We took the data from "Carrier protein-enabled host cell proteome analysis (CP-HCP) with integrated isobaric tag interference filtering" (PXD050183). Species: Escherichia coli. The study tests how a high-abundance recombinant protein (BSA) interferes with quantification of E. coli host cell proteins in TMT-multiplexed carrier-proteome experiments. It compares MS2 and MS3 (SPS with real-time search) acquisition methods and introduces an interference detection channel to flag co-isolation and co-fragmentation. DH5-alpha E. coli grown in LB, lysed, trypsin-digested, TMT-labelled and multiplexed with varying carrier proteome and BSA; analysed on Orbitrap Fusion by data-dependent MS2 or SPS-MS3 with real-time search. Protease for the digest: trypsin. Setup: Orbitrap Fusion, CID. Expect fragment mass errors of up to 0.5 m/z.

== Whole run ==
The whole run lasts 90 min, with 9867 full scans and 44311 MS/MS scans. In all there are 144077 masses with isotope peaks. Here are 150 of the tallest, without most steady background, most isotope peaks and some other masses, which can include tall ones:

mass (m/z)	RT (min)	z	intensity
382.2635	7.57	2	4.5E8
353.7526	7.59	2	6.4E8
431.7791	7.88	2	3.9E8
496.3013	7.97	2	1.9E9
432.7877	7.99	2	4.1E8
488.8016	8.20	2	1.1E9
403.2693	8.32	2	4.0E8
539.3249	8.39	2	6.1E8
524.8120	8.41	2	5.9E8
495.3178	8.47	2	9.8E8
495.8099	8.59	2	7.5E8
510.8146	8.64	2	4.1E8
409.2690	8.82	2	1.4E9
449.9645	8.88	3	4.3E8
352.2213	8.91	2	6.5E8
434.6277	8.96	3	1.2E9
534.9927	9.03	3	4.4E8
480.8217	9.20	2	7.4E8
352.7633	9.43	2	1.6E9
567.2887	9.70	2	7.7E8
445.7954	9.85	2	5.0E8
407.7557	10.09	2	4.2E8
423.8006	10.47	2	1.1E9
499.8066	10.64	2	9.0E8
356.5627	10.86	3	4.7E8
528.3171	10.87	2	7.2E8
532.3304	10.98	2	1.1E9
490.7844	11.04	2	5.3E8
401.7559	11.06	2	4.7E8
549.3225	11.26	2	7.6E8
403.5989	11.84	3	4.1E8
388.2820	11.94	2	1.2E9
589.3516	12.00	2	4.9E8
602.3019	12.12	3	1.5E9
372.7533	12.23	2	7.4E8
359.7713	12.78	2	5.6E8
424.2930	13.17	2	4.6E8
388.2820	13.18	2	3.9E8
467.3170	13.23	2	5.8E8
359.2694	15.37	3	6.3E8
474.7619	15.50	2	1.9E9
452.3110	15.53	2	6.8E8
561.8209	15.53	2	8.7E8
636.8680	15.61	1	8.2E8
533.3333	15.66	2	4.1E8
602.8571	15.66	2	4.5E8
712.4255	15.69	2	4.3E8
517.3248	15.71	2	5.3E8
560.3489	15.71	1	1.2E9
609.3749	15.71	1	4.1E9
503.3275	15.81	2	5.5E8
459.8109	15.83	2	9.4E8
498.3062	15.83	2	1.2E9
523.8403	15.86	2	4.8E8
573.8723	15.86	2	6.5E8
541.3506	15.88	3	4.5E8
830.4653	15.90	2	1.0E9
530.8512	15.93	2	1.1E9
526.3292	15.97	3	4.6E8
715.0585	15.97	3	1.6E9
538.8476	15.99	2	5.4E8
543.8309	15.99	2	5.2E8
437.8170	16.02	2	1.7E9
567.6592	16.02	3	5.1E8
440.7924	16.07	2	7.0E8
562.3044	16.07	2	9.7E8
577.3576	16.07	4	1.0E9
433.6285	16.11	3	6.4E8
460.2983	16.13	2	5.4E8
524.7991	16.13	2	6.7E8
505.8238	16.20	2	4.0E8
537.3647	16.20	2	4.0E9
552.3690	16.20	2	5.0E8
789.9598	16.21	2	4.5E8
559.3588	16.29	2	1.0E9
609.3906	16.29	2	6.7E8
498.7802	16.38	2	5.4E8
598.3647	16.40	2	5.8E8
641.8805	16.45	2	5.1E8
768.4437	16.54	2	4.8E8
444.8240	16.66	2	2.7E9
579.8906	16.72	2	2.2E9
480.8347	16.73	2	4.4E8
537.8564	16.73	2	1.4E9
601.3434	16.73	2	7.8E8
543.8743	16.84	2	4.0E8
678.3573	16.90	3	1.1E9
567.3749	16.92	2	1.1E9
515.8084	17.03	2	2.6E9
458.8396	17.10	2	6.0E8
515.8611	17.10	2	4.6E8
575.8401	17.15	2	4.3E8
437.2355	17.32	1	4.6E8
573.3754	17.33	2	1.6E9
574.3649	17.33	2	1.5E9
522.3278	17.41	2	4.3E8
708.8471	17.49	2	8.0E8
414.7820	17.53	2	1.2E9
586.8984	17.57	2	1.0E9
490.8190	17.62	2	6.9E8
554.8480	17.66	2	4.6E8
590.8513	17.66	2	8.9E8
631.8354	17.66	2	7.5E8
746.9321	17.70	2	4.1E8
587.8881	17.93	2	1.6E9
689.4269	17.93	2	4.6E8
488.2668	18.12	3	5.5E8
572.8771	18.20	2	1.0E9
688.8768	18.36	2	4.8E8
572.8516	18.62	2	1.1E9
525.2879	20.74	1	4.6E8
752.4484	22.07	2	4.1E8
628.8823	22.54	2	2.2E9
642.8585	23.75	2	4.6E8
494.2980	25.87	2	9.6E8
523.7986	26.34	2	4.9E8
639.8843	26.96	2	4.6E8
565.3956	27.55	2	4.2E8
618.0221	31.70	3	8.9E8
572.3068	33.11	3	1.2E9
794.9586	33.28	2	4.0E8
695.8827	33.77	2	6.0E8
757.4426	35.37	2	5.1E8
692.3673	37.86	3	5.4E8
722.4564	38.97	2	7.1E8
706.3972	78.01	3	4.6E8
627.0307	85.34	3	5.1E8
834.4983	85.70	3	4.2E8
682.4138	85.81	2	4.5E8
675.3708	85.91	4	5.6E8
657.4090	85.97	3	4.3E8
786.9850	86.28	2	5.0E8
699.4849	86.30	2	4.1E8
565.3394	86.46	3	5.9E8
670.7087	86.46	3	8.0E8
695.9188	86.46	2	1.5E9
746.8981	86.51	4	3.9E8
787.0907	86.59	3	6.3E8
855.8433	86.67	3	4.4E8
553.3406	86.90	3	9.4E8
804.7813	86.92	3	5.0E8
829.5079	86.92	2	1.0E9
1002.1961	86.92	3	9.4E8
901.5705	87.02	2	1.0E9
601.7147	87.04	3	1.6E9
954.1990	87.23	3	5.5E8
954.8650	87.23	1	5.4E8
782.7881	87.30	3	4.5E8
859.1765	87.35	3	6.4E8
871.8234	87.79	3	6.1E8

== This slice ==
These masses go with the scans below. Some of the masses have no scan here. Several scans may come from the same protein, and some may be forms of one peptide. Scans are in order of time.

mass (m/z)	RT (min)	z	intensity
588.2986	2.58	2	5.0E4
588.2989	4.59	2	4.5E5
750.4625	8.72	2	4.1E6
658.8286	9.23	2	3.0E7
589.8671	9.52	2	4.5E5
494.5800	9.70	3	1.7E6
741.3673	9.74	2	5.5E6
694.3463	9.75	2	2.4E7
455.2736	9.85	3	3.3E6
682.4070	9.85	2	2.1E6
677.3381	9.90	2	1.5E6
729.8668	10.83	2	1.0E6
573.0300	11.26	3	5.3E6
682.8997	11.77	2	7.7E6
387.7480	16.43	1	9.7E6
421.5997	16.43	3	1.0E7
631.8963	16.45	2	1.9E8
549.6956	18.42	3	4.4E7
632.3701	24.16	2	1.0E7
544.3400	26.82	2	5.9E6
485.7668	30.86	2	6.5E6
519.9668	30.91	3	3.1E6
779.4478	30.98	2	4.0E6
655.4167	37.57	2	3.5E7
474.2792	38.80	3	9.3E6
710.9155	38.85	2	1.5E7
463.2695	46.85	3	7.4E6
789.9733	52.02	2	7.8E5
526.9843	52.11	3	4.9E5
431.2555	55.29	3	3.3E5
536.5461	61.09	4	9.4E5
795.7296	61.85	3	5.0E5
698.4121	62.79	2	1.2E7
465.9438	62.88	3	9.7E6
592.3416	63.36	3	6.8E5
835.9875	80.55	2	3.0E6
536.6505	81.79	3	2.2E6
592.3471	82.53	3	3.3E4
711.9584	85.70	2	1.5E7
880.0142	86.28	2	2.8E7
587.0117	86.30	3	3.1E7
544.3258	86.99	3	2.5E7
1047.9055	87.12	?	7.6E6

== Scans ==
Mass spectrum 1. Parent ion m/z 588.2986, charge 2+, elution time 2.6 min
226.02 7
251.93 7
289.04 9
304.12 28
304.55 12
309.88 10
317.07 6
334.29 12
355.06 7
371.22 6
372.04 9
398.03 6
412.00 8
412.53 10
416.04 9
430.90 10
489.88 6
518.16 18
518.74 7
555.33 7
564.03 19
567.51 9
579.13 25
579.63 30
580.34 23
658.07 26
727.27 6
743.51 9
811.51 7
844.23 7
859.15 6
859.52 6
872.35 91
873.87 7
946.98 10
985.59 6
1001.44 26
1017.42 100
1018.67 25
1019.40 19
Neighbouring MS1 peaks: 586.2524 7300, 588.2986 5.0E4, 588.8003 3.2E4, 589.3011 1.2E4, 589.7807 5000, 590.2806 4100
First choice: (tmt)-SNSPQEER
Certainty: very high
Source protein: UPF0339 protein YegP (yegP, P76402)
Fragment annotation: 304.12 -> y2, 658.07 -> y5, 859.15 -> y7, 317.07 -> b1, 518.16 -> b3, 743.51 -> b5, 872.35 -> b6, 1001.44 -> b7, 416.04 -> y3-NH3, 727.27 -> y6-H2O, 289.04 -> a1, 579.63 -> prec-H2O^2

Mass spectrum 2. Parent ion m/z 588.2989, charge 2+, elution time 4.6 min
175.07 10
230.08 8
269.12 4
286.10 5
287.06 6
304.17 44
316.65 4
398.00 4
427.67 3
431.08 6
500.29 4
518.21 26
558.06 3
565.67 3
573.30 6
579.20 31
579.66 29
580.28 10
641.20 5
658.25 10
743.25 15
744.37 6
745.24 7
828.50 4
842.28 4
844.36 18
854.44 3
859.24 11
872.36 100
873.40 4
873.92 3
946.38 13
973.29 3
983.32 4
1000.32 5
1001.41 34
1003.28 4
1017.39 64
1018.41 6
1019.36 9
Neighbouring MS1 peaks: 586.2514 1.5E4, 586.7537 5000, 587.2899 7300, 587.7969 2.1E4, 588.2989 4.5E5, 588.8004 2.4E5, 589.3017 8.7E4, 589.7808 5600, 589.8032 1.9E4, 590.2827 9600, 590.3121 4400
Same precursor as scan 1, but 2 min later. The peaks in common include scan 1's b3, b5, b6, b7, y2, y5 and y7.
First choice: (tmt)-SNSPQEER
Certainty: very high
Source protein: UPF0339 protein YegP (yegP, P76402)
Fragment annotation: 175.07 -> y1, 304.17 -> y2, 658.25 -> y5, 745.24 -> y6, 859.24 -> y7, 431.08 -> b2, 518.21 -> b3, 743.25 -> b5, 872.36 -> b6, 1001.41 -> b7, 286.10 -> y2-H2O, 287.06 -> y2-NH3, 641.20 -> y5-NH3, 842.28 -> y7-NH3, 500.29 -> b3-H2O, 854.44 -> b6-H2O, 983.32 -> b7-H2O, 844.36 -> a6, 579.20 -> prec-H2O^2, 744.37 -> b5 isotope, 873.40 -> b6 isotope

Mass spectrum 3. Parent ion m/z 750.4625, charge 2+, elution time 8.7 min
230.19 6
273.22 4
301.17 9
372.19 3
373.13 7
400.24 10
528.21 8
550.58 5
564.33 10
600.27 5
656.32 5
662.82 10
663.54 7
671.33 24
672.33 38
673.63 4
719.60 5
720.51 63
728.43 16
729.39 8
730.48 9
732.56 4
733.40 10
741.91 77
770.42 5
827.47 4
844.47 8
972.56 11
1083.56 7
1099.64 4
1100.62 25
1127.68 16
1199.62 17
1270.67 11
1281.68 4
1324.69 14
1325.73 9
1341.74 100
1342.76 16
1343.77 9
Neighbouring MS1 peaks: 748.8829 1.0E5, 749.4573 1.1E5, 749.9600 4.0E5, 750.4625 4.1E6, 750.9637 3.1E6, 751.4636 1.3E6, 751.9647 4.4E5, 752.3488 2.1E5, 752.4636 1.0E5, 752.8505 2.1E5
First choice: (tmt)-AVQQNK(tmt)PTR
Certainty: very high
Source protein: Large ribosomal subunit protein bL32 (rpmF, P0A7N5)
Fragment annotation: 373.13 -> y3, 730.48 -> y4, 844.47 -> y5, 972.56 -> y6, 1100.62 -> y7, 1199.62 -> y8, 600.27 -> y8^2, 301.17 -> b1, 400.24 -> b2, 528.21 -> b3, 656.32 -> b4, 770.42 -> b5, 1127.68 -> b6, 564.33 -> b6^2, 663.54 -> b8^2, 827.47 -> y5-NH3, 1083.56 -> y7-NH3, 273.22 -> a1, 372.19 -> a2, 1099.64 -> a6, 741.91 -> prec-H2O^2

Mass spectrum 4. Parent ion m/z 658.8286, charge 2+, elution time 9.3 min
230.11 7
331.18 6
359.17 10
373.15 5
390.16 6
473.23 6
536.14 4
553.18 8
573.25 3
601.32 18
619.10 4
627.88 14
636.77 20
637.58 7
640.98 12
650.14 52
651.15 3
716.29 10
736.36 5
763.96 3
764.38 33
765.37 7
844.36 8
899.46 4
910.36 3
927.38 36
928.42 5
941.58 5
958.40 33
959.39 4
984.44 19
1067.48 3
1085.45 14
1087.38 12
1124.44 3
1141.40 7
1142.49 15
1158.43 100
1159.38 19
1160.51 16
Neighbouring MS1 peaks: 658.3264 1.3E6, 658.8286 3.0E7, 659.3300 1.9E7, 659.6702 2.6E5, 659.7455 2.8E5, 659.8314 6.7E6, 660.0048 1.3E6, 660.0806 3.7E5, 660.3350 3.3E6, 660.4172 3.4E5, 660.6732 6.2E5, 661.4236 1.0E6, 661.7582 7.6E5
First choice: (tmt)-ENQYYGTGR
Certainty: very high
Source protein: Small ribosomal subunit protein uS9 (rpsI, P0A7X5)
Fragment annotation: 390.16 -> y4, 553.18 -> y5, 716.29 -> y6, 844.36 -> y7, 958.40 -> y8, 359.17 -> b1, 473.23 -> b2, 601.32 -> b3, 764.38 -> b4, 927.38 -> b5, 984.44 -> b6, 1085.45 -> b7, 1142.49 -> b8, 373.15 -> y4-NH3, 536.14 -> y5-NH3, 910.36 -> b5-NH3, 1067.48 -> b7-H2O, 1124.44 -> b8-H2O, 331.18 -> a1, 573.25 -> a3, 736.36 -> a4, 899.46 -> a5, 650.14 -> prec-H2O^2, 765.37 -> b4 isotope, 928.42 -> b5 isotope, 959.39 -> y8 isotope

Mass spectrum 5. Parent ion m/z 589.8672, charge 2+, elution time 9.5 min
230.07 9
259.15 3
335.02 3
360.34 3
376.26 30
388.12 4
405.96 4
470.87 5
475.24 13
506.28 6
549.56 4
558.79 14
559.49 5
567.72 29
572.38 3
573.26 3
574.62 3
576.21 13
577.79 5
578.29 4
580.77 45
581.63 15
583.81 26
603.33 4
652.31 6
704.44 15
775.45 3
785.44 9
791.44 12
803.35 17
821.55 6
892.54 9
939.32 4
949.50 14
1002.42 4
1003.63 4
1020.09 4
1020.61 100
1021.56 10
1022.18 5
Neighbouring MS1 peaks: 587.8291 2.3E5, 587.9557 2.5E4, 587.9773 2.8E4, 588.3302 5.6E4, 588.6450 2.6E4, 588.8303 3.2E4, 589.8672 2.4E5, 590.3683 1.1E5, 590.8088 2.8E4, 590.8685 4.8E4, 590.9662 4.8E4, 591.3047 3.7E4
First choice: (tmt)-GTSQTVK(tmt)
Certainty: very high
Source protein: UPF0339 protein YegP (yegP, P76402)
Fragment annotation: 376.26 -> y1, 576.21 -> y3, 704.44 -> y4, 791.44 -> y5, 892.54 -> y6, 388.12 -> b2, 603.33 -> b4, 803.35 -> b6, 785.44 -> b6-H2O, 259.15 -> a1, 360.34 -> a2, 775.45 -> a6, 475.24 -> b3 or y2, 580.77 -> prec-H2O^2

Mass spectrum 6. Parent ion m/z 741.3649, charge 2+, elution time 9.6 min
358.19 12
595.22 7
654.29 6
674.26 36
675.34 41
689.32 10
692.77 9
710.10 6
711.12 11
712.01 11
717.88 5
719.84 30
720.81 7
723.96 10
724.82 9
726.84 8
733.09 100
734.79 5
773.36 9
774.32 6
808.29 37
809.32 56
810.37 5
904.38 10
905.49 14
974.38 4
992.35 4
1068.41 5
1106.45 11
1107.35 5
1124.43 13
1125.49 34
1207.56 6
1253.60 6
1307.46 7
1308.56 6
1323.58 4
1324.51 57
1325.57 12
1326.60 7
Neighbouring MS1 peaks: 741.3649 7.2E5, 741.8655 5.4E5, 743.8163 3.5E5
First choice: (tmt)-QGGSDVMSNTTR
Certainty: high
Source protein: Putative acyl-CoA dehydrogenase AidB (aidB, P33224)
Fragment annotation: 808.29 -> y7, 1124.43 -> y11, 358.19 -> b1, 674.26 -> b5, 773.36 -> b6, 904.38 -> b7, 1307.46 -> b11, 992.35 -> y9-H2O, 1106.45 -> y11-H2O, 974.38 -> b8-NH3, 774.32 -> b6 isotope, 1308.56 -> b11 isotope

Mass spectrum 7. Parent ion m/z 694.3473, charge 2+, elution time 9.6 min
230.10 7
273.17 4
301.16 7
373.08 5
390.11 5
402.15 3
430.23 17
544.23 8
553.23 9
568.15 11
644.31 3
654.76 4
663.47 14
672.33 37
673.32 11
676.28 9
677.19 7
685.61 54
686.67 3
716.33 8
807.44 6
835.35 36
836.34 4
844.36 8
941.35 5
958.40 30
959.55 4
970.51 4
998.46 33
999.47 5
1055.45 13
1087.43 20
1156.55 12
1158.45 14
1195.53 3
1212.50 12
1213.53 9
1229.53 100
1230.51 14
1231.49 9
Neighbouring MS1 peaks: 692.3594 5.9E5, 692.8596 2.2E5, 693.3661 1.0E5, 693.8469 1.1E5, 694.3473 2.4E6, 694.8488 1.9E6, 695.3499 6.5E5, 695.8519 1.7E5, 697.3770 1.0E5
Compared with scan 4, the neutral mass is about 71.04 Da heavier. Shared peaks include that scan's y4, y5, y6, y7 and y8. Moved by the same mass: scan 4's b1 to 430.23 (b2 here), b2 to 544.23 (b3 here), b3 to 672.33 (b4 here), b4 to 835.35 (b5 here), b5 to 998.46 (b6 here).
First choice: (tmt)-AENQYYGTGR
Certainty: very high
Source protein: Small ribosomal subunit protein uS9 (rpsI, P0A7X5)
Fragment annotation: 390.11 -> y4, 553.23 -> y5, 716.33 -> y6, 844.36 -> y7, 958.40 -> y8, 1087.43 -> y9, 301.16 -> b1, 430.23 -> b2, 544.23 -> b3, 672.33 -> b4, 835.35 -> b5, 998.46 -> b6, 1055.45 -> b7, 1156.55 -> b8, 373.08 -> y4-NH3, 941.35 -> y8-NH3, 1195.53 -> b9-H2O, 273.17 -> a1, 402.15 -> a2, 644.31 -> a4, 807.44 -> a5, 970.51 -> a6, 685.61 -> prec-H2O^2, 673.32 -> b4 isotope, 836.34 -> b5 isotope, 959.55 -> y8 isotope, 999.47 -> b6 isotope

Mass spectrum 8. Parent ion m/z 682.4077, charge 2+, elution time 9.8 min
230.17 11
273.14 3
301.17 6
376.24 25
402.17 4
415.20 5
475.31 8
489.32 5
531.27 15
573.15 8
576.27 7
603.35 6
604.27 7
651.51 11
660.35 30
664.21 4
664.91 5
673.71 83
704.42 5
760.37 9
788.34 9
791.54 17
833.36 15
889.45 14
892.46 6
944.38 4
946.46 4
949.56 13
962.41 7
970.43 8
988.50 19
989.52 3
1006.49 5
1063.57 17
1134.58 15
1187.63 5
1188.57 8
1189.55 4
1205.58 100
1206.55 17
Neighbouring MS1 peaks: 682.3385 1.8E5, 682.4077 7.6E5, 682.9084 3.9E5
Compared with scan 5, the neutral mass is about 185.08 Da heavier. Recurring here: that scan's y1, y3, y4, y5 and y6. Shifted by that mass: scan 5's b2 to 573.15 (b4 here), b4 to 788.34 (b6 here), b6 to 988.50 (b8 here).
First choice: (tmt)-ANGTSQTVK(tmt)
Certainty: very high
Source protein: UPF0339 protein YegP (yegP, P76402)
Fragment annotation: 376.24 -> y1, 475.31 -> y2, 576.27 -> y3, 704.42 -> y4, 791.54 -> y5, 892.46 -> y6, 949.56 -> y7, 1063.57 -> y8, 301.17 -> b1, 415.20 -> b2, 573.15 -> b4, 660.35 -> b5, 788.34 -> b6, 889.45 -> b7, 988.50 -> b8, 970.43 -> b8-H2O, 273.14 -> a1, 760.37 -> a6, 673.71 -> prec-H2O^2, 989.52 -> b8 isotope

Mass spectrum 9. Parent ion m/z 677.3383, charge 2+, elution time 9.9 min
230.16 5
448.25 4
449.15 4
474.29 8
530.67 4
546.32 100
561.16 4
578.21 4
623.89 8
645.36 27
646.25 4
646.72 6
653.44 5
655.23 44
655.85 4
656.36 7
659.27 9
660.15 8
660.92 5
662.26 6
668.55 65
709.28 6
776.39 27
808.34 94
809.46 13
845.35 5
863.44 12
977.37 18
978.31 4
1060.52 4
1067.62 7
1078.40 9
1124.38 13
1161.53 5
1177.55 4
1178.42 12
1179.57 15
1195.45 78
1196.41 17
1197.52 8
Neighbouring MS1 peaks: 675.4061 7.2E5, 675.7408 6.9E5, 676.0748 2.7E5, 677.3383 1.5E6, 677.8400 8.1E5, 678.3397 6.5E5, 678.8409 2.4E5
Compared with scan 6, this peptide measures about 128.05 Da lighter. The peaks in common include that scan's y7. Shifted by that mass: scan 6's b5 to 546.32 (b4 here), b6 to 645.36 (b5 here), b7 to 776.39 (b6 here), b11 to 1179.57 (b10 here).
First choice: (tmt)-GGSDVMSNTTR
Certainty: very high
Source protein: Putative acyl-CoA dehydrogenase AidB (aidB, P33224)
Fragment annotation: 578.21 -> y5, 709.28 -> y6, 808.34 -> y7, 1067.62 -> y10, 546.32 -> b4, 645.36 -> b5, 776.39 -> b6, 863.44 -> b7, 977.37 -> b8, 1078.40 -> b9, 1179.57 -> b10, 474.29 -> y4-NH3, 845.35 -> b7-H2O, 1060.52 -> b9-H2O, 1161.53 -> b10-H2O, 668.55 -> prec-H2O^2, 646.25 -> b5 isotope, 809.46 -> y7 isotope, 978.31 -> b8 isotope

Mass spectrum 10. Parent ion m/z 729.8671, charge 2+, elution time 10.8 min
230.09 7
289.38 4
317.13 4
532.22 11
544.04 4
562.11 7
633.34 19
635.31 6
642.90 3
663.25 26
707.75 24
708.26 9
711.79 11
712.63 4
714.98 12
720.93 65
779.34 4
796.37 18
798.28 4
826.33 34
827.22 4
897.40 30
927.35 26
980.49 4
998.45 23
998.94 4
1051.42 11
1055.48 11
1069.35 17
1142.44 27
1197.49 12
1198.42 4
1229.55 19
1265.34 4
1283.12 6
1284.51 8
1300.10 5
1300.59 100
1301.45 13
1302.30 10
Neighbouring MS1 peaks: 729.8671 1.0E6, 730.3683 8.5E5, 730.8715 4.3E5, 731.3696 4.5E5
First choice: (tmt)-SSQMYATAQSR
Certainty: very high
Source protein: UPF0339 protein YegP (yegP, P76402)
Fragment annotation: 562.11 -> y5, 633.34 -> y6, 796.37 -> y7, 927.35 -> y8, 1055.48 -> y9, 1142.44 -> y10, 317.13 -> b1, 532.22 -> b3, 663.25 -> b4, 826.33 -> b5, 897.40 -> b6, 998.45 -> b7, 1069.35 -> b8, 1197.49 -> b9, 1284.51 -> b10, 779.34 -> y7-NH3, 980.49 -> b7-H2O, 1051.42 -> b8-H2O, 635.31 -> a4, 798.28 -> a5, 720.93 -> prec-H2O^2, 827.22 -> b5 isotope, 1198.42 -> b9 isotope

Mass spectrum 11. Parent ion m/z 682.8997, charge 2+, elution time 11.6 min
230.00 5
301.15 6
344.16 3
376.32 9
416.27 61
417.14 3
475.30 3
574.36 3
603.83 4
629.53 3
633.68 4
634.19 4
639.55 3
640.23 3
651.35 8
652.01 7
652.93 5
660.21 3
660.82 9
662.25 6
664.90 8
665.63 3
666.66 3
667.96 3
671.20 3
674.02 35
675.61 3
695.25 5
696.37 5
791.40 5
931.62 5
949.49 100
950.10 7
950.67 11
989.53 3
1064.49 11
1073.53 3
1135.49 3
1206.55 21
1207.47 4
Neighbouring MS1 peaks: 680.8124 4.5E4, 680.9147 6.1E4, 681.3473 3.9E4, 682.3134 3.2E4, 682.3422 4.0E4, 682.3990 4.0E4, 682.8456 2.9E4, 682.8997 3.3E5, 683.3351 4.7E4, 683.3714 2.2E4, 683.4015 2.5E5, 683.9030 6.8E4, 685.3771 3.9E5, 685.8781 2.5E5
Against scan 8, the neutral mass is about 0.98 Da heavier. The peaks in common include that scan's b1, y1, y2, y5 and y7.
First choice: (tmt)-AN(deam)GTSQTVK(tmt)
Certainty: high
Source protein: UPF0339 protein YegP (yegP, P76402)
Fragment annotation: 376.32 -> y1, 475.30 -> y2, 791.40 -> y5, 949.49 -> y7, 1064.49 -> y8, 301.15 -> b1, 416.27 -> b2, 574.36 -> b4, 989.53 -> b8, 931.62 -> y7-H2O, 674.02 -> prec-H2O^2, 417.14 -> b2 isotope

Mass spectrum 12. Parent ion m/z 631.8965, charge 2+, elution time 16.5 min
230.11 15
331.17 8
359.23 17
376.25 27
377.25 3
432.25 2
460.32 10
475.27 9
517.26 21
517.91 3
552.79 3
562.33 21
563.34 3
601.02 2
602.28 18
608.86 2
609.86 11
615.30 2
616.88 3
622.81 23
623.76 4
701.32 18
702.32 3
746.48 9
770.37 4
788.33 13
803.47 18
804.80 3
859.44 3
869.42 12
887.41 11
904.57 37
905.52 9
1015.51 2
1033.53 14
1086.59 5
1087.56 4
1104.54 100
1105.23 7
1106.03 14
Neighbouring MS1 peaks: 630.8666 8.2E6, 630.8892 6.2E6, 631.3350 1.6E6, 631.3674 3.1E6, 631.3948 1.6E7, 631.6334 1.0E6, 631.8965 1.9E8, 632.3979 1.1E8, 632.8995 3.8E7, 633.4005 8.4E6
First choice: (tmt)-ETGIASVK(tmt)
Certainty: very high
Source protein: UPF0339 protein YegP (yegP, P76402)
Fragment annotation: 376.25 -> y1, 475.27 -> y2, 562.33 -> y3, 746.48 -> y5, 803.47 -> y6, 904.57 -> y7, 460.32 -> b2, 517.26 -> b3, 701.32 -> b5, 788.33 -> b6, 887.41 -> b7, 615.30 -> y4-H2O, 770.37 -> b6-H2O, 869.42 -> b7-H2O, 331.17 -> a1, 432.25 -> a2, 859.44 -> a7, 359.23 -> b1 or y1-NH3, 622.81 -> prec-H2O^2, 377.25 -> y1 isotope, 563.34 -> y3 isotope, 702.32 -> b5 isotope, 905.52 -> y7 isotope

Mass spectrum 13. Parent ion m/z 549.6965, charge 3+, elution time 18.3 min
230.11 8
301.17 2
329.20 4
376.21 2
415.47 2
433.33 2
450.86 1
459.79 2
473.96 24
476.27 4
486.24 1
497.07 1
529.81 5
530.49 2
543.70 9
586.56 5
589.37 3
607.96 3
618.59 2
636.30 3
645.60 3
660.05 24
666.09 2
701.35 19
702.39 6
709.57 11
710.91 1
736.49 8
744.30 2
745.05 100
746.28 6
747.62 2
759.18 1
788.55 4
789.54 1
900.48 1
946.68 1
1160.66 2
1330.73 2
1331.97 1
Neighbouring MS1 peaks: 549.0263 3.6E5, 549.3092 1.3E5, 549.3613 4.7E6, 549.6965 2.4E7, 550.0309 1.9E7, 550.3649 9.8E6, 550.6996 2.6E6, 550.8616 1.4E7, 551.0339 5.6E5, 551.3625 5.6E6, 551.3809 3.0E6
First choice: (tmt)-VFIK(tmt)PGNGK(tmt)
Certainty: very high
Source protein: Small ribosomal subunit protein uS9 (rpsI, P0A7X5)
Fragment annotation: 376.21 -> y1, 433.33 -> y2, 701.35 -> y5, 529.81 -> y6^2, 586.56 -> y7^2, 660.05 -> y8^2, 329.20 -> b1, 476.27 -> b2, 589.37 -> b3, 946.68 -> b4, 473.96 -> b4^2, 607.96 -> b7^2, 636.30 -> b8^2, 301.17 -> a1, 543.70 -> prec-H2O^3, 702.39 -> y5 isotope

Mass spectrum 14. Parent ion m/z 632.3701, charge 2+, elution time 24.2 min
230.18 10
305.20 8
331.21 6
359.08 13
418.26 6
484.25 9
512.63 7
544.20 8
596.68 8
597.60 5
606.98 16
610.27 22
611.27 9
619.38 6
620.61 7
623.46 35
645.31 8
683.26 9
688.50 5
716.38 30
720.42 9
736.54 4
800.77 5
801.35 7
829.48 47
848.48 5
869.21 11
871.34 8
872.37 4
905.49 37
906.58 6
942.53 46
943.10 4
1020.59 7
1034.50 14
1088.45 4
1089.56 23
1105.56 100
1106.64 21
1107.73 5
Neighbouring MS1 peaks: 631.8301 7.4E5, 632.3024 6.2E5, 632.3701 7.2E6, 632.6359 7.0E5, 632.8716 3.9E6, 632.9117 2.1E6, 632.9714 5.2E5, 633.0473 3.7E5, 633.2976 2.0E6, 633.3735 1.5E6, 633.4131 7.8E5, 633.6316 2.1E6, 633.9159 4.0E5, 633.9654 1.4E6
First choice: (tmt)-EGQTALLFR
Certainty: very high
Source protein: Putative acyl-CoA dehydrogenase AidB (aidB, P33224)
Fragment annotation: 619.38 -> y5, 720.42 -> y6, 848.48 -> y7, 905.49 -> y8, 359.08 -> b1, 544.20 -> b3, 645.31 -> b4, 716.38 -> b5, 829.48 -> b6, 942.53 -> b7, 1089.56 -> b8, 305.20 -> y2-NH3, 418.26 -> y3-NH3, 331.21 -> a1, 801.35 -> a6, 623.46 -> prec-H2O^2, 906.58 -> y8 isotope

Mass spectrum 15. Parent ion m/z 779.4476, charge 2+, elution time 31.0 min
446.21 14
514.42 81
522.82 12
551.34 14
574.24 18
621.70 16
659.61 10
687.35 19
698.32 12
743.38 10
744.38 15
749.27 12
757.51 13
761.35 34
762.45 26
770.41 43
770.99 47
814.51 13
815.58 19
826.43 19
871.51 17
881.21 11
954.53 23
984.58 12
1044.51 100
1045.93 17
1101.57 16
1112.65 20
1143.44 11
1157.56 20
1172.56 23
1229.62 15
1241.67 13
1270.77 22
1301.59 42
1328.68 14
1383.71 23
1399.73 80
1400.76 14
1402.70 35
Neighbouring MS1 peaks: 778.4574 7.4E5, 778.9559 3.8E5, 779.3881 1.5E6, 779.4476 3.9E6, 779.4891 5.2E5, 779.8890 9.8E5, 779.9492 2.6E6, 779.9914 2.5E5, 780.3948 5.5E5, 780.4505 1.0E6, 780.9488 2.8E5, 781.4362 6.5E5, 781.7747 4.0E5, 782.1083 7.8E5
First choice: (tmt)-SEQIQNDLLLR
Certainty: very high
Source protein: Putative acyl-CoA dehydrogenase AidB (aidB, P33224)
Fragment annotation: 514.42 -> y4, 743.38 -> y6, 871.51 -> y7, 984.58 -> y8, 1112.65 -> y9, 1241.67 -> y10, 446.21 -> b2, 574.24 -> b3, 687.35 -> b4, 815.58 -> b5, 1044.51 -> b7, 1157.56 -> b8, 1270.77 -> b9, 1383.71 -> b10, 770.41 -> prec-H2O^2

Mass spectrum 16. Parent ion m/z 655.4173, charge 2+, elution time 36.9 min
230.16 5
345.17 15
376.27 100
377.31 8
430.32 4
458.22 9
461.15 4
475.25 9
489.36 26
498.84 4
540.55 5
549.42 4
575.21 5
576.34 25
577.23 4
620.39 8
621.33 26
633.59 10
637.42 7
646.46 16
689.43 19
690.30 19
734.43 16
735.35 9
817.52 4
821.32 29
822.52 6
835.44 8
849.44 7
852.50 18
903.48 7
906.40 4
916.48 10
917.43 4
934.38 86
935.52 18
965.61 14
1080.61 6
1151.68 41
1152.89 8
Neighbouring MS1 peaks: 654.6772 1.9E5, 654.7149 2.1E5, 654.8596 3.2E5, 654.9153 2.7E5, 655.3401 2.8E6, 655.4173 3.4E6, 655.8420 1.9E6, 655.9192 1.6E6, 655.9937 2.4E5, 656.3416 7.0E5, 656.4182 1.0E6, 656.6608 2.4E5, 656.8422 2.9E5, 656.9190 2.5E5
First choice: (tmt)-DLYITVK(tmt)
Certainty: very high
Source protein: Small ribosomal subunit protein uS9 (rpsI, P0A7X5)
Fragment annotation: 376.27 -> y1, 475.25 -> y2, 576.34 -> y3, 689.43 -> y4, 852.50 -> y5, 965.61 -> y6, 345.17 -> b1, 458.22 -> b2, 621.33 -> b3, 734.43 -> b4, 934.38 -> b6, 817.52 -> b5-H2O, 916.48 -> b6-H2O, 430.32 -> a2, 646.46 -> prec-H2O^2, 377.31 -> y1 isotope, 577.23 -> y3 isotope, 735.35 -> b4 isotope, 917.43 -> b6-H2O isotope, 935.52 -> b6 isotope

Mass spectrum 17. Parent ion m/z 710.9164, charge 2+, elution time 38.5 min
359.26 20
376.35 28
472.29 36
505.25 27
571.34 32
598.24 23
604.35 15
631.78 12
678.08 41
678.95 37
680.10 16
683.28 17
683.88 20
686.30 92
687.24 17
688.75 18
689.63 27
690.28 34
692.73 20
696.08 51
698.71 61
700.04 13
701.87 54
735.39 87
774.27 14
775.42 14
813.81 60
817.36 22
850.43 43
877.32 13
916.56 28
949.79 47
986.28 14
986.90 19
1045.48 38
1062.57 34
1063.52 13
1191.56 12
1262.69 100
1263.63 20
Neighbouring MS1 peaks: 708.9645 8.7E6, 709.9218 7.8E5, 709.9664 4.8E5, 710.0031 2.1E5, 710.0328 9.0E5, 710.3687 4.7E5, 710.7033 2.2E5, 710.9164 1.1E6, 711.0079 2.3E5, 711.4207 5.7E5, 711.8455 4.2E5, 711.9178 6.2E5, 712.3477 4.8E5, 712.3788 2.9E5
First choice: (tmt)-ELVDMVEK(tmt)
Certainty: very high
Source protein: Small ribosomal subunit protein uS9 (rpsI, P0A7X5)
Fragment annotation: 376.35 -> y1, 505.25 -> y2, 604.35 -> y3, 735.39 -> y4, 850.43 -> y5, 1062.57 -> y7, 472.29 -> b2, 571.34 -> b3, 686.30 -> b4, 817.36 -> b5, 916.56 -> b6, 1045.48 -> b7, 359.26 -> b1 or y1-NH3, 701.87 -> prec-H2O^2, 687.24 -> b4 isotope, 1063.52 -> y7 isotope

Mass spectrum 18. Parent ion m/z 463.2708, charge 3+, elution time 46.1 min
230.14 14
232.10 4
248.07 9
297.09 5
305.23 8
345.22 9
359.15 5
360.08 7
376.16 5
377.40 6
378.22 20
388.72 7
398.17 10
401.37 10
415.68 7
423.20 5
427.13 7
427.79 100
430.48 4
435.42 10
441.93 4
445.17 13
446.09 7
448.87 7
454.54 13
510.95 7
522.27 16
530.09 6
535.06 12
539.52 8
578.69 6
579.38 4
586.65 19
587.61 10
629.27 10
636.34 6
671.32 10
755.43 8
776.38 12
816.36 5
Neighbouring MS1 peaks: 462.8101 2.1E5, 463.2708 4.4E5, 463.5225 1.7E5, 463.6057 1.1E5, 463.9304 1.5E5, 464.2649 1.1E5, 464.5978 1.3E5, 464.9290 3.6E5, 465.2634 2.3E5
First choice: (tmt)-VVDGAMQIIGR
Certainty: high
Source protein: Exopolyphosphatase (ppx, P0AFL8)
Fragment annotation: 232.10 -> y2, 345.22 -> y3, 359.15 -> y6^2, 423.20 -> y8^2, 671.32 -> b5, 522.27 -> b8^2

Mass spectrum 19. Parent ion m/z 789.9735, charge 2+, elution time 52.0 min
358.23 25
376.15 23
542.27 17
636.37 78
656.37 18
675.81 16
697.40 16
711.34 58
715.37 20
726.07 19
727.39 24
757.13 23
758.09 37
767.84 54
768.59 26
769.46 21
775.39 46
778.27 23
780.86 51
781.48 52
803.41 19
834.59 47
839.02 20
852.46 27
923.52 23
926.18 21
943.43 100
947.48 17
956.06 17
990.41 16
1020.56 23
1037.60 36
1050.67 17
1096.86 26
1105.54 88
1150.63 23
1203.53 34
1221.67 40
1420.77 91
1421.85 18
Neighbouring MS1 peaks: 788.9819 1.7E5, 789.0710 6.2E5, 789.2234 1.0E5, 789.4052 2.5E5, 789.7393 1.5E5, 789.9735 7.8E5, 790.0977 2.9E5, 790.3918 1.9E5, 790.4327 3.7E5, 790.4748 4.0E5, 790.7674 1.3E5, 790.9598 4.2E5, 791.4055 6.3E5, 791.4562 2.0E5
First choice: (tmt)-QALNATDFLK(tmt)
Certainty: very high
Source protein: Exopolyphosphatase (ppx, P0AFL8)
Fragment annotation: 376.15 -> y1, 636.37 -> y3, 852.46 -> y5, 923.52 -> y6, 1037.60 -> y7, 1150.63 -> y8, 1221.67 -> y9, 358.23 -> b1, 542.27 -> b3, 656.37 -> b4, 727.39 -> b5, 943.43 -> b7, 1203.53 -> b9, 1020.56 -> y7-NH3, 780.86 -> prec-H2O^2

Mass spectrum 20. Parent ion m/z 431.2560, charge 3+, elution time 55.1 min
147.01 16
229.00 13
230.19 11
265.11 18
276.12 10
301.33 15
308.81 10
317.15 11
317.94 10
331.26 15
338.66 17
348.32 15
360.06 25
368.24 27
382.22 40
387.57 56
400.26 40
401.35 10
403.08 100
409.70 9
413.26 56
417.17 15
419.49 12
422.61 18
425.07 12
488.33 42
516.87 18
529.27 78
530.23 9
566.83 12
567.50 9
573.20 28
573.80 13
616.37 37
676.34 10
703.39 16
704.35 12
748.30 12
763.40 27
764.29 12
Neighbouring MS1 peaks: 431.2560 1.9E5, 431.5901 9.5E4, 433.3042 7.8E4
First choice: (ac)-M(ox)LLLFQSLLR
Certainty: low
Source protein: Type II toxin-antitoxin system PemK/MazF family toxin (Z5287, Q8X5H3), if the peptide is right
Fragment annotation: 488.33 -> y4, 616.37 -> y5, 308.81 -> y5^2, 763.40 -> y6, 382.22 -> y6^2, 529.27 -> b4, 676.34 -> b5, 338.66 -> b5^2, 403.08 -> b6^2, 530.23 -> b4 isotope, 764.29 -> y6 isotope

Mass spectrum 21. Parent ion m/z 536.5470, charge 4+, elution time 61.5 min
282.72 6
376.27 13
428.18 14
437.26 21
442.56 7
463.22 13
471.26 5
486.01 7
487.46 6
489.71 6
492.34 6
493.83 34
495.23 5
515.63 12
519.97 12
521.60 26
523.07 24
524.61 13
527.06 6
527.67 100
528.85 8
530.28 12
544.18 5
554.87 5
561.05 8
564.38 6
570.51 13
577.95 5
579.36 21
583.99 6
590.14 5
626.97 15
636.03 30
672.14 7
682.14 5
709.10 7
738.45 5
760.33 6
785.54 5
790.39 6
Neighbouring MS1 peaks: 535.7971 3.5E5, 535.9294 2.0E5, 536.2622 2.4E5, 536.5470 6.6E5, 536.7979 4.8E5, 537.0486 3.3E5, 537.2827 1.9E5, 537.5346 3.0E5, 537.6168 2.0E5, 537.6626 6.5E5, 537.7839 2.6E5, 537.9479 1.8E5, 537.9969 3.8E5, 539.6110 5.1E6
First choice: (tmt)-AGN(deam)GETILTSELYTSK(tmt)
Certainty: high
Source protein: UPF0339 protein YegP (yegP, P76402)
Fragment annotation: 376.27 -> y1, 463.22 -> y2, 564.38 -> y3, 282.72 -> y3^2, 579.36 -> y8^2, 636.03 -> y9^2, 530.28 -> b4, 760.33 -> b6, 437.26 -> b7^2, 493.83 -> b8^2, 709.10 -> b12^2, 790.39 -> b13^2, 570.51 -> y8-H2O^2, 626.97 -> y9-H2O^2

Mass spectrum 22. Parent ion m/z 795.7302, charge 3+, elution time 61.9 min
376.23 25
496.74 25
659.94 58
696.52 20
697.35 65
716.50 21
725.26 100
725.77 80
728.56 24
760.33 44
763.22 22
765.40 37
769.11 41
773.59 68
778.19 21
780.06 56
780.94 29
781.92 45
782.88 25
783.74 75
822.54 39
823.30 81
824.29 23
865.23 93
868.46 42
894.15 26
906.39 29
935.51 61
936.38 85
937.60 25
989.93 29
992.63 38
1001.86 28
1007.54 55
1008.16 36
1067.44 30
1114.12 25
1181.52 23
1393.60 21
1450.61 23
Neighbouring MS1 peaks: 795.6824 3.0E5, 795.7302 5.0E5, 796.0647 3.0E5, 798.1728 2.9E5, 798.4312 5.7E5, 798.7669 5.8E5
First choice: (tmt)-VHLADGLGPDNMLSEEAMTR
Certainty: very high
Source protein: Exopolyphosphatase (ppx, P0AFL8)
Fragment annotation: 823.30 -> y7, 936.38 -> y8, 1067.44 -> y9, 1181.52 -> y10, 1393.60 -> y12, 697.35 -> y12^2, 1450.61 -> y13, 725.77 -> y13^2, 868.46 -> y16^2, 765.40 -> b5, 822.54 -> b6, 935.51 -> b7, 992.63 -> b8, 496.74 -> b8^2, 659.94 -> b11^2, 725.26 -> b12^2, 781.92 -> b13^2, 989.93 -> b17^2, 716.50 -> b12-H2O^2, 824.29 -> y7 isotope

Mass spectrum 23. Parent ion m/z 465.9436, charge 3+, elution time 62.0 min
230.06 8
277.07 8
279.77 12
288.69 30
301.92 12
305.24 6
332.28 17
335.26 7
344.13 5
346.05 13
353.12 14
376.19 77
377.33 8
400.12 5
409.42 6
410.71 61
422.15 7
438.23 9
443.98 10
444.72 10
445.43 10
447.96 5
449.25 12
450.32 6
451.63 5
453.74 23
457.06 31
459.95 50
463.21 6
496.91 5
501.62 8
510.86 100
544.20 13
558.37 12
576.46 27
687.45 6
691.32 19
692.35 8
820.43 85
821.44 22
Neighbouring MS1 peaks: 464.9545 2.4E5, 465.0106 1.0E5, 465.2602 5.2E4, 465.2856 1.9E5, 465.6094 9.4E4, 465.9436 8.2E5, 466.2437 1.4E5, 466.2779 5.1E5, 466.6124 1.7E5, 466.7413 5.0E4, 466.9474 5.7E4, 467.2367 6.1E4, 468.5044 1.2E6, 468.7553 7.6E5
First choice: (tmt)-AGWFELSK(tmt)
Certainty: very high
Source protein: UPF0339 protein YegP (yegP, P76402)
Fragment annotation: 376.19 -> y1, 463.21 -> y2, 576.46 -> y3, 288.69 -> y3^2, 353.12 -> y4^2, 544.20 -> b3, 691.32 -> b4, 346.05 -> b4^2, 820.43 -> b5, 410.71 -> b5^2, 510.86 -> b7^2, 558.37 -> y3-H2O, 687.45 -> y4-H2O, 344.13 -> y4-H2O^2, 459.95 -> prec-H2O^3, 377.33 -> y1 isotope, 692.35 -> b4 isotope, 821.44 -> b5 isotope

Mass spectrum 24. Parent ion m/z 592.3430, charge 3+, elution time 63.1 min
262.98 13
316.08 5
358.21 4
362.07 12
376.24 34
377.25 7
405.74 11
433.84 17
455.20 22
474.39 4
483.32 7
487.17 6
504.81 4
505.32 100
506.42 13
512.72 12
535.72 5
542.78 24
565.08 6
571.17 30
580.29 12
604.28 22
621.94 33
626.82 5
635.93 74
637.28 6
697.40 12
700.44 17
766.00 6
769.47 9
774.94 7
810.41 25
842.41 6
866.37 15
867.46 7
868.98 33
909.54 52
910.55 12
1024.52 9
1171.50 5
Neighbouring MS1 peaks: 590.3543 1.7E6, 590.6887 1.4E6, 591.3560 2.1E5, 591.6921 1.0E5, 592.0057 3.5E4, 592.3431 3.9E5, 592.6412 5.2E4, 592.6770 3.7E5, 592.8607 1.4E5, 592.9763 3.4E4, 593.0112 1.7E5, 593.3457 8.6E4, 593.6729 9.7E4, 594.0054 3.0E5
Relative to scan 17, this peptide measures about 354.19 Da heavier. Recurring here: scan 17's y1, y2 and y3. Shifted by that mass: that scan's b5 to 1171.50 (b8 here).
First choice: (tmt)-QPLELVDM(ox)VEK(tmt)
Certainty: very high
Source protein: Small ribosomal subunit protein uS9 (rpsI, P0A7X5)
Fragment annotation: 376.24 -> y1, 505.32 -> y2, 604.28 -> y3, 866.37 -> y5, 433.84 -> y5^2, 483.32 -> y6^2, 455.20 -> b2, 697.40 -> b4, 810.41 -> b5, 405.74 -> b5^2, 909.54 -> b6, 1024.52 -> b7, 512.72 -> b7^2, 1171.50 -> b8, 635.93 -> b9^2, 487.17 -> y2-H2O, 474.39 -> y6-H2O^2, 626.82 -> b9-H2O^2, 700.44 -> b10^2 or y10-H2O^2, 377.25 -> y1 isotope, 506.42 -> y2 isotope, 867.46 -> y5 isotope, 910.55 -> b6 isotope

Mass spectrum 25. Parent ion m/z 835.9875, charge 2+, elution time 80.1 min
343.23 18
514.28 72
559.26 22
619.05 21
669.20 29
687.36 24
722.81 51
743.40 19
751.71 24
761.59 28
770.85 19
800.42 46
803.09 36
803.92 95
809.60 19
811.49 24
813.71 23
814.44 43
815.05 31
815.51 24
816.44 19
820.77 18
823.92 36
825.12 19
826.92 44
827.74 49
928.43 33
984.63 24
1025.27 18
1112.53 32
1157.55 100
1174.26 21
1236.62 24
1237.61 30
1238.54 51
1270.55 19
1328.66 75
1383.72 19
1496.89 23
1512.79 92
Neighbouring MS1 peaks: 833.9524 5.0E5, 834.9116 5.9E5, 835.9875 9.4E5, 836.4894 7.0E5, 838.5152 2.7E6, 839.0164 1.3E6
Relative to scan 15, the neutral mass is about 113.08 Da heavier. The peaks in common include that scan's y4, y6, y8 and y9. Moved by the same mass: scan 15's b2 to 559.26 (b3 here), b3 to 687.36 (b4 here), b4 to 800.42 (b5 here), b5 to 928.43 (b6 here), b7 to 1157.55 (b8 here).
First choice: (tmt)-LSEQIQNDLLLR
Certainty: very high
Source protein: Putative acyl-CoA dehydrogenase AidB (aidB, P33224)
Fragment annotation: 514.28 -> y4, 743.40 -> y6, 984.63 -> y8, 1112.53 -> y9, 1328.66 -> y11, 343.23 -> b1, 559.26 -> b3, 687.36 -> b4, 800.42 -> b5, 928.43 -> b6, 1157.55 -> b8, 1270.55 -> b9, 1383.72 -> b10, 1496.89 -> b11, 669.20 -> b4-H2O, 826.92 -> prec-H2O^2, 827.74 -> prec-NH3^2

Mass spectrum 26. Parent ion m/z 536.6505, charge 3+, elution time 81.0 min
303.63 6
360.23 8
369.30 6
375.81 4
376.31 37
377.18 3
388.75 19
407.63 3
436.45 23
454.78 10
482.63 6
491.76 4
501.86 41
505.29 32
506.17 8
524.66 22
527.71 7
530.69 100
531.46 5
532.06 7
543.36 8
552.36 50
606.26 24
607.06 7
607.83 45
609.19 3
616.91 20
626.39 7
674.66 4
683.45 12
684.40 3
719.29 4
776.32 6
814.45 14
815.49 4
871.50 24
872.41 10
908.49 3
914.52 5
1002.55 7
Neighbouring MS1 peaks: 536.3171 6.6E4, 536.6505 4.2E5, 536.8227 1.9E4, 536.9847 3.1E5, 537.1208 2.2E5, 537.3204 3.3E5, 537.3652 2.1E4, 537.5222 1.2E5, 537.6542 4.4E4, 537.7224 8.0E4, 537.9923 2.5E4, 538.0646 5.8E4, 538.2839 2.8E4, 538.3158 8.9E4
First choice: (tmt)-GLLIGMGMTEK(tmt)
Certainty: very high
Source protein: Putative acyl-CoA dehydrogenase AidB (aidB, P33224)
Fragment annotation: 376.31 -> y1, 505.29 -> y2, 606.26 -> y3, 303.63 -> y3^2, 369.30 -> y4^2, 491.76 -> y7^2, 626.39 -> b4, 683.45 -> b5, 814.45 -> b6, 871.50 -> b7, 436.45 -> b7^2, 1002.55 -> b8, 501.86 -> b8^2, 552.36 -> b9^2, 616.91 -> b10^2, 719.29 -> y4-H2O, 388.75 -> y5-H2O^2, 543.36 -> b9-H2O^2, 607.83 -> b10-H2O^2, 530.69 -> prec-H2O^3, 377.18 -> y1 isotope, 506.17 -> y2 isotope, 684.40 -> b5 isotope, 815.49 -> b6 isotope, 872.41 -> b7 isotope

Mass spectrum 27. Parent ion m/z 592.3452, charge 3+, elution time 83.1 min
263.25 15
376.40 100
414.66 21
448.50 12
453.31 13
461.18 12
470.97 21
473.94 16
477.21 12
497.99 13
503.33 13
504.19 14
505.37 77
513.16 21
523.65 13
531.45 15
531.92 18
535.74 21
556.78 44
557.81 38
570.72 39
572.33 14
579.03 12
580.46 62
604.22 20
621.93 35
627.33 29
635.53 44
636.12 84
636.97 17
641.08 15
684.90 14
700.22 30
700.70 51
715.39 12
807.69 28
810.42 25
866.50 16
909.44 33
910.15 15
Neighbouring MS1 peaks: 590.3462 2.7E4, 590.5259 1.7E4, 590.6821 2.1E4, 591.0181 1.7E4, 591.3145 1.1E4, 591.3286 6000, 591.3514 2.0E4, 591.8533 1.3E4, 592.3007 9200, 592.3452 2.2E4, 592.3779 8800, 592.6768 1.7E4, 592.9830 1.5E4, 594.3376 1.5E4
Same precursor as scan 24, but 20 min later. Recurring here: that scan's b5, b6, b7^2, b9^2, y1, y2 and y5.
First choice: (tmt)-QPLELVDM(ox)VEK(tmt)
Certainty: high
Source protein: Small ribosomal subunit protein uS9 (rpsI, P0A7X5)
Fragment annotation: 376.40 -> y1, 505.37 -> y2, 866.50 -> y5, 810.42 -> b5, 909.44 -> b6, 513.16 -> b7^2, 636.12 -> b9^2, 700.70 -> b10^2, 604.22 -> y3 or y8^2

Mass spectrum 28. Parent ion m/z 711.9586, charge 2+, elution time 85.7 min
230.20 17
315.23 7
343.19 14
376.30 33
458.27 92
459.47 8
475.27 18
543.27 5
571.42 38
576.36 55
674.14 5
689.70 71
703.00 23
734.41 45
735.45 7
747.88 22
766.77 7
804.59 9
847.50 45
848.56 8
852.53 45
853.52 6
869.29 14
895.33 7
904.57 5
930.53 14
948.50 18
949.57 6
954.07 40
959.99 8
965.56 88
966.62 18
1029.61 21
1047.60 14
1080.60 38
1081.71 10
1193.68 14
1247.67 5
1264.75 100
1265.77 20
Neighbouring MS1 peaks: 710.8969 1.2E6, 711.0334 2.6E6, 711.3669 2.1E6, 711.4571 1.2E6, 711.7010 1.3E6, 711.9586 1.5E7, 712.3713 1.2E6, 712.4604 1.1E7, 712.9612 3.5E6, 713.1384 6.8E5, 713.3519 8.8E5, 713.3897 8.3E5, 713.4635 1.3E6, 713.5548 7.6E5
Against scan 16, this peptide measures about 113.08 Da heavier. The peaks in common include that scan's y1, y2, y3, y4, y5 and y6. Moved by the same mass: scan 16's b1 to 458.27 (b2 here), b2 to 571.42 (b3 here), b3 to 734.41 (b4 here), b4 to 847.50 (b5 here), b6 to 1047.60 (b7 here).
First choice: (tmt)-LDLYITVK(tmt)
Certainty: very high
Source protein: Small ribosomal subunit protein uS9 (rpsI, P0A7X5)
Fragment annotation: 376.30 -> y1, 475.27 -> y2, 576.36 -> y3, 689.70 -> y4, 852.53 -> y5, 965.56 -> y6, 1080.60 -> y7, 343.19 -> b1, 458.27 -> b2, 571.42 -> b3, 734.41 -> b4, 847.50 -> b5, 948.50 -> b6, 1047.60 -> b7, 930.53 -> b6-H2O, 1029.61 -> b7-H2O, 315.23 -> a1, 543.27 -> a3, 703.00 -> prec-H2O^2, 735.45 -> b4 isotope, 848.56 -> b5 isotope, 853.52 -> y5 isotope, 949.57 -> b6 isotope, 966.62 -> y6 isotope, 1081.71 -> y7 isotope

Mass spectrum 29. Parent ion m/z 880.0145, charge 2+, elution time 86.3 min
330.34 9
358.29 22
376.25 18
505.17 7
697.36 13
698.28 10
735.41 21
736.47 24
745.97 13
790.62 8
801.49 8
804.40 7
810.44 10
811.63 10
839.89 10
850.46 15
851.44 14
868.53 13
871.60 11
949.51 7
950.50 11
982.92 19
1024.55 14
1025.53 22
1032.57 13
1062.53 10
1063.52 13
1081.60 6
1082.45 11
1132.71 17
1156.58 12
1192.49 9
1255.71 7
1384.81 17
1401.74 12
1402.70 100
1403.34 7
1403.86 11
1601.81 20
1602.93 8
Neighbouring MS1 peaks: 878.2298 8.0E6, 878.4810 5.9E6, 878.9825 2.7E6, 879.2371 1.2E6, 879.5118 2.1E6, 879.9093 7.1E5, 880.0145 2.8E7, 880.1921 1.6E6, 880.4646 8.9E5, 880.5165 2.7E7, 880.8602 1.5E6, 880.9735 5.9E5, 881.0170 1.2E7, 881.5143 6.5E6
Compared with scan 24, this peptide measures about 15.99 Da lighter. The peaks in common include scan 24's b4, b5, b7, y1 and y2. Moved by the same mass: scan 24's y5 to 850.46.
First choice: (tmt)-QPLELVDMVEK(tmt)
Certainty: very high
Source protein: Small ribosomal subunit protein uS9 (rpsI, P0A7X5)
Fragment annotation: 376.25 -> y1, 505.17 -> y2, 735.41 -> y4, 850.46 -> y5, 949.51 -> y6, 1062.53 -> y7, 1401.74 -> y10, 358.29 -> b1, 697.36 -> b4, 810.44 -> b5, 1024.55 -> b7, 1384.81 -> y10-NH3, 330.34 -> a1

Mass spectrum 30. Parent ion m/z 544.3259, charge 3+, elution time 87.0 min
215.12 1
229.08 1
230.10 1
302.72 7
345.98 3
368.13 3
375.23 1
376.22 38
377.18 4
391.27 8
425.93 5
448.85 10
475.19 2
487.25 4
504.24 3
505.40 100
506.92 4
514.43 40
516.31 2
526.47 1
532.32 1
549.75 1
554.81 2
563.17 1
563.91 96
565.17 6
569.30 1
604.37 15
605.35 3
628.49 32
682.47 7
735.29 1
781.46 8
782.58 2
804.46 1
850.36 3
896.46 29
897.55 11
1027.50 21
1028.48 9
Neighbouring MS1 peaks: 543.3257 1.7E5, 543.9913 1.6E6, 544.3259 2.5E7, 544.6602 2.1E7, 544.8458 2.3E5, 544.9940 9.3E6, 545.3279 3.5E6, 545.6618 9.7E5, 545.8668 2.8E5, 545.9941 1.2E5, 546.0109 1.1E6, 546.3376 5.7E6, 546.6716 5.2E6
Against scan 29, this peptide measures about 128.06 Da lighter. Recurring here: scan 29's y1 and y5. Shifted by that mass: that scan's b4 to 569.30 (b3 here), b5 to 682.47 (b4 here), b7 to 896.46 (b6 here).
First choice: (tmt)-PLELVDMVEK(tmt)
Certainty: very high
Source protein: Small ribosomal subunit protein uS9 (rpsI, P0A7X5)
Fragment annotation: 376.22 -> y1, 604.37 -> y3, 302.72 -> y3^2, 368.13 -> y4^2, 850.36 -> y5, 425.93 -> y5^2, 569.30 -> b3, 682.47 -> b4, 781.46 -> b5, 391.27 -> b5^2, 896.46 -> b6, 448.85 -> b6^2, 1027.50 -> b7, 514.43 -> b7^2, 563.91 -> b8^2, 628.49 -> b9^2, 487.25 -> y2-H2O, 554.81 -> b8-H2O^2, 505.40 -> y2 or b7-H2O^2, 377.18 -> y1 isotope, 605.35 -> y3 isotope, 782.58 -> b5 isotope, 897.55 -> b6 isotope, 1028.48 -> b7 isotope

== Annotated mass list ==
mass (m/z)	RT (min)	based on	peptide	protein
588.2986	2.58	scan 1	(tmt)-SNSPQEER	yegP
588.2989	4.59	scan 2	(tmt)-SNSPQEER	yegP
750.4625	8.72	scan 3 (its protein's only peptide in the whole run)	(tmt)-AVQQNK(tmt)PTR	rpmF (rests on one peptide)
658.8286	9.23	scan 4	(tmt)-ENQYYGTGR	rpsI
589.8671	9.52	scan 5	(tmt)-GTSQTVK(tmt)	yegP
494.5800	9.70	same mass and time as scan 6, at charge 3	(tmt)-QGGSDVMSNTTR	aidB
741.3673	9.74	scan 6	(tmt)-QGGSDVMSNTTR	aidB
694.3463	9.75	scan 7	(tmt)-AENQYYGTGR	rpsI
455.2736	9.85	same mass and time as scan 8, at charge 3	(tmt)-ANGTSQTVK(tmt)	yegP
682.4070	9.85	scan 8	(tmt)-ANGTSQTVK(tmt)	yegP
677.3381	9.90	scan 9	(tmt)-GGSDVMSNTTR	aidB
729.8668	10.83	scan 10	(tmt)-SSQMYATAQSR	yegP
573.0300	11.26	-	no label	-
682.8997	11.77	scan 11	(tmt)-AN(deam)GTSQTVK(tmt)	yegP
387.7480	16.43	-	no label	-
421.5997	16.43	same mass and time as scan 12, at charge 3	(tmt)-ETGIASVK(tmt)	yegP
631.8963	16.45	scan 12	(tmt)-ETGIASVK(tmt)	yegP
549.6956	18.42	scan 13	(tmt)-VFIK(tmt)PGNGK(tmt)	rpsI
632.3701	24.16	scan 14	(tmt)-EGQTALLFR	aidB
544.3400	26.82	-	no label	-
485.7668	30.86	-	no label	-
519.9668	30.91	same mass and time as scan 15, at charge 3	(tmt)-SEQIQNDLLLR	aidB
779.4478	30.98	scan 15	(tmt)-SEQIQNDLLLR	aidB
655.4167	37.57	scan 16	(tmt)-DLYITVK(tmt)	rpsI
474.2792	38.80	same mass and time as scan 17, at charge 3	(tmt)-ELVDMVEK(tmt)	rpsI
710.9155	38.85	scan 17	(tmt)-ELVDMVEK(tmt)	rpsI
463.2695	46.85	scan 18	(tmt)-VVDGAMQIIGR	ppx
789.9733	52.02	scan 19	(tmt)-QALNATDFLK(tmt)	ppx
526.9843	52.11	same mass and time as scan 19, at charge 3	(tmt)-QALNATDFLK(tmt)	ppx
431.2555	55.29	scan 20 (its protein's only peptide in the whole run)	(ac)-M(ox)LLLFQSLLR (uncertain)	Type II toxin-antitoxin system PemK/MazF family toxin (Q8X5H3), if the peptide is right (rests on one peptide)
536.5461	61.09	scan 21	(tmt)-AGN(deam)GETILTSELYTSK(tmt)	yegP
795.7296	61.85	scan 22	(tmt)-VHLADGLGPDNMLSEEAMTR	ppx
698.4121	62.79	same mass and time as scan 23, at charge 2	(tmt)-AGWFELSK(tmt)	yegP
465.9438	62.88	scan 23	(tmt)-AGWFELSK(tmt)	yegP
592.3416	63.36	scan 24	(tmt)-QPLELVDM(ox)VEK(tmt)	rpsI
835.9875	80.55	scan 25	(tmt)-LSEQIQNDLLLR	aidB
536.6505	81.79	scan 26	(tmt)-GLLIGMGMTEK(tmt)	aidB
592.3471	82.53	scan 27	(tmt)-QPLELVDM(ox)VEK(tmt)	rpsI
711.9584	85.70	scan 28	(tmt)-LDLYITVK(tmt)	rpsI
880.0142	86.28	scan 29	(tmt)-QPLELVDMVEK(tmt)	rpsI
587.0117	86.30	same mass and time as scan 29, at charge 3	(tmt)-QPLELVDMVEK(tmt)	rpsI
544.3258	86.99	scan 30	(tmt)-PLELVDMVEK(tmt)	rpsI
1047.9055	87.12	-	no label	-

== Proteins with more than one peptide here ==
- Scans 1, 2, 5, 8, 10, 11, 12, 21 and 23: 7 peptides of UPF0339 protein YegP (yegP, P76402). These scans cover residues 2-9, 21-36, 48-55 and 80-107 of its 110 residues.
- Scans 4, 7, 13, 16, 17, 24, 27, 28, 29 and 30: 8 peptides of Small ribosomal subunit protein uS9 (rpsI, P0A7X5). These scans cover residues 2-11, 19-27 and 50-68 of its 130 residues.
- Scans 6, 9, 14, 15, 25 and 26: 6 peptides of Putative acyl-CoA dehydrogenase AidB (aidB, P33224). These scans cover residues 177-199, 349-357 and 523-534 of its 541 residues.
- Scans 18, 19 and 22: 3 peptides of Exopolyphosphatase (ppx, P0AFL8). These scans cover residues 30-40, 45-64 and 94-103 of its 513 residues.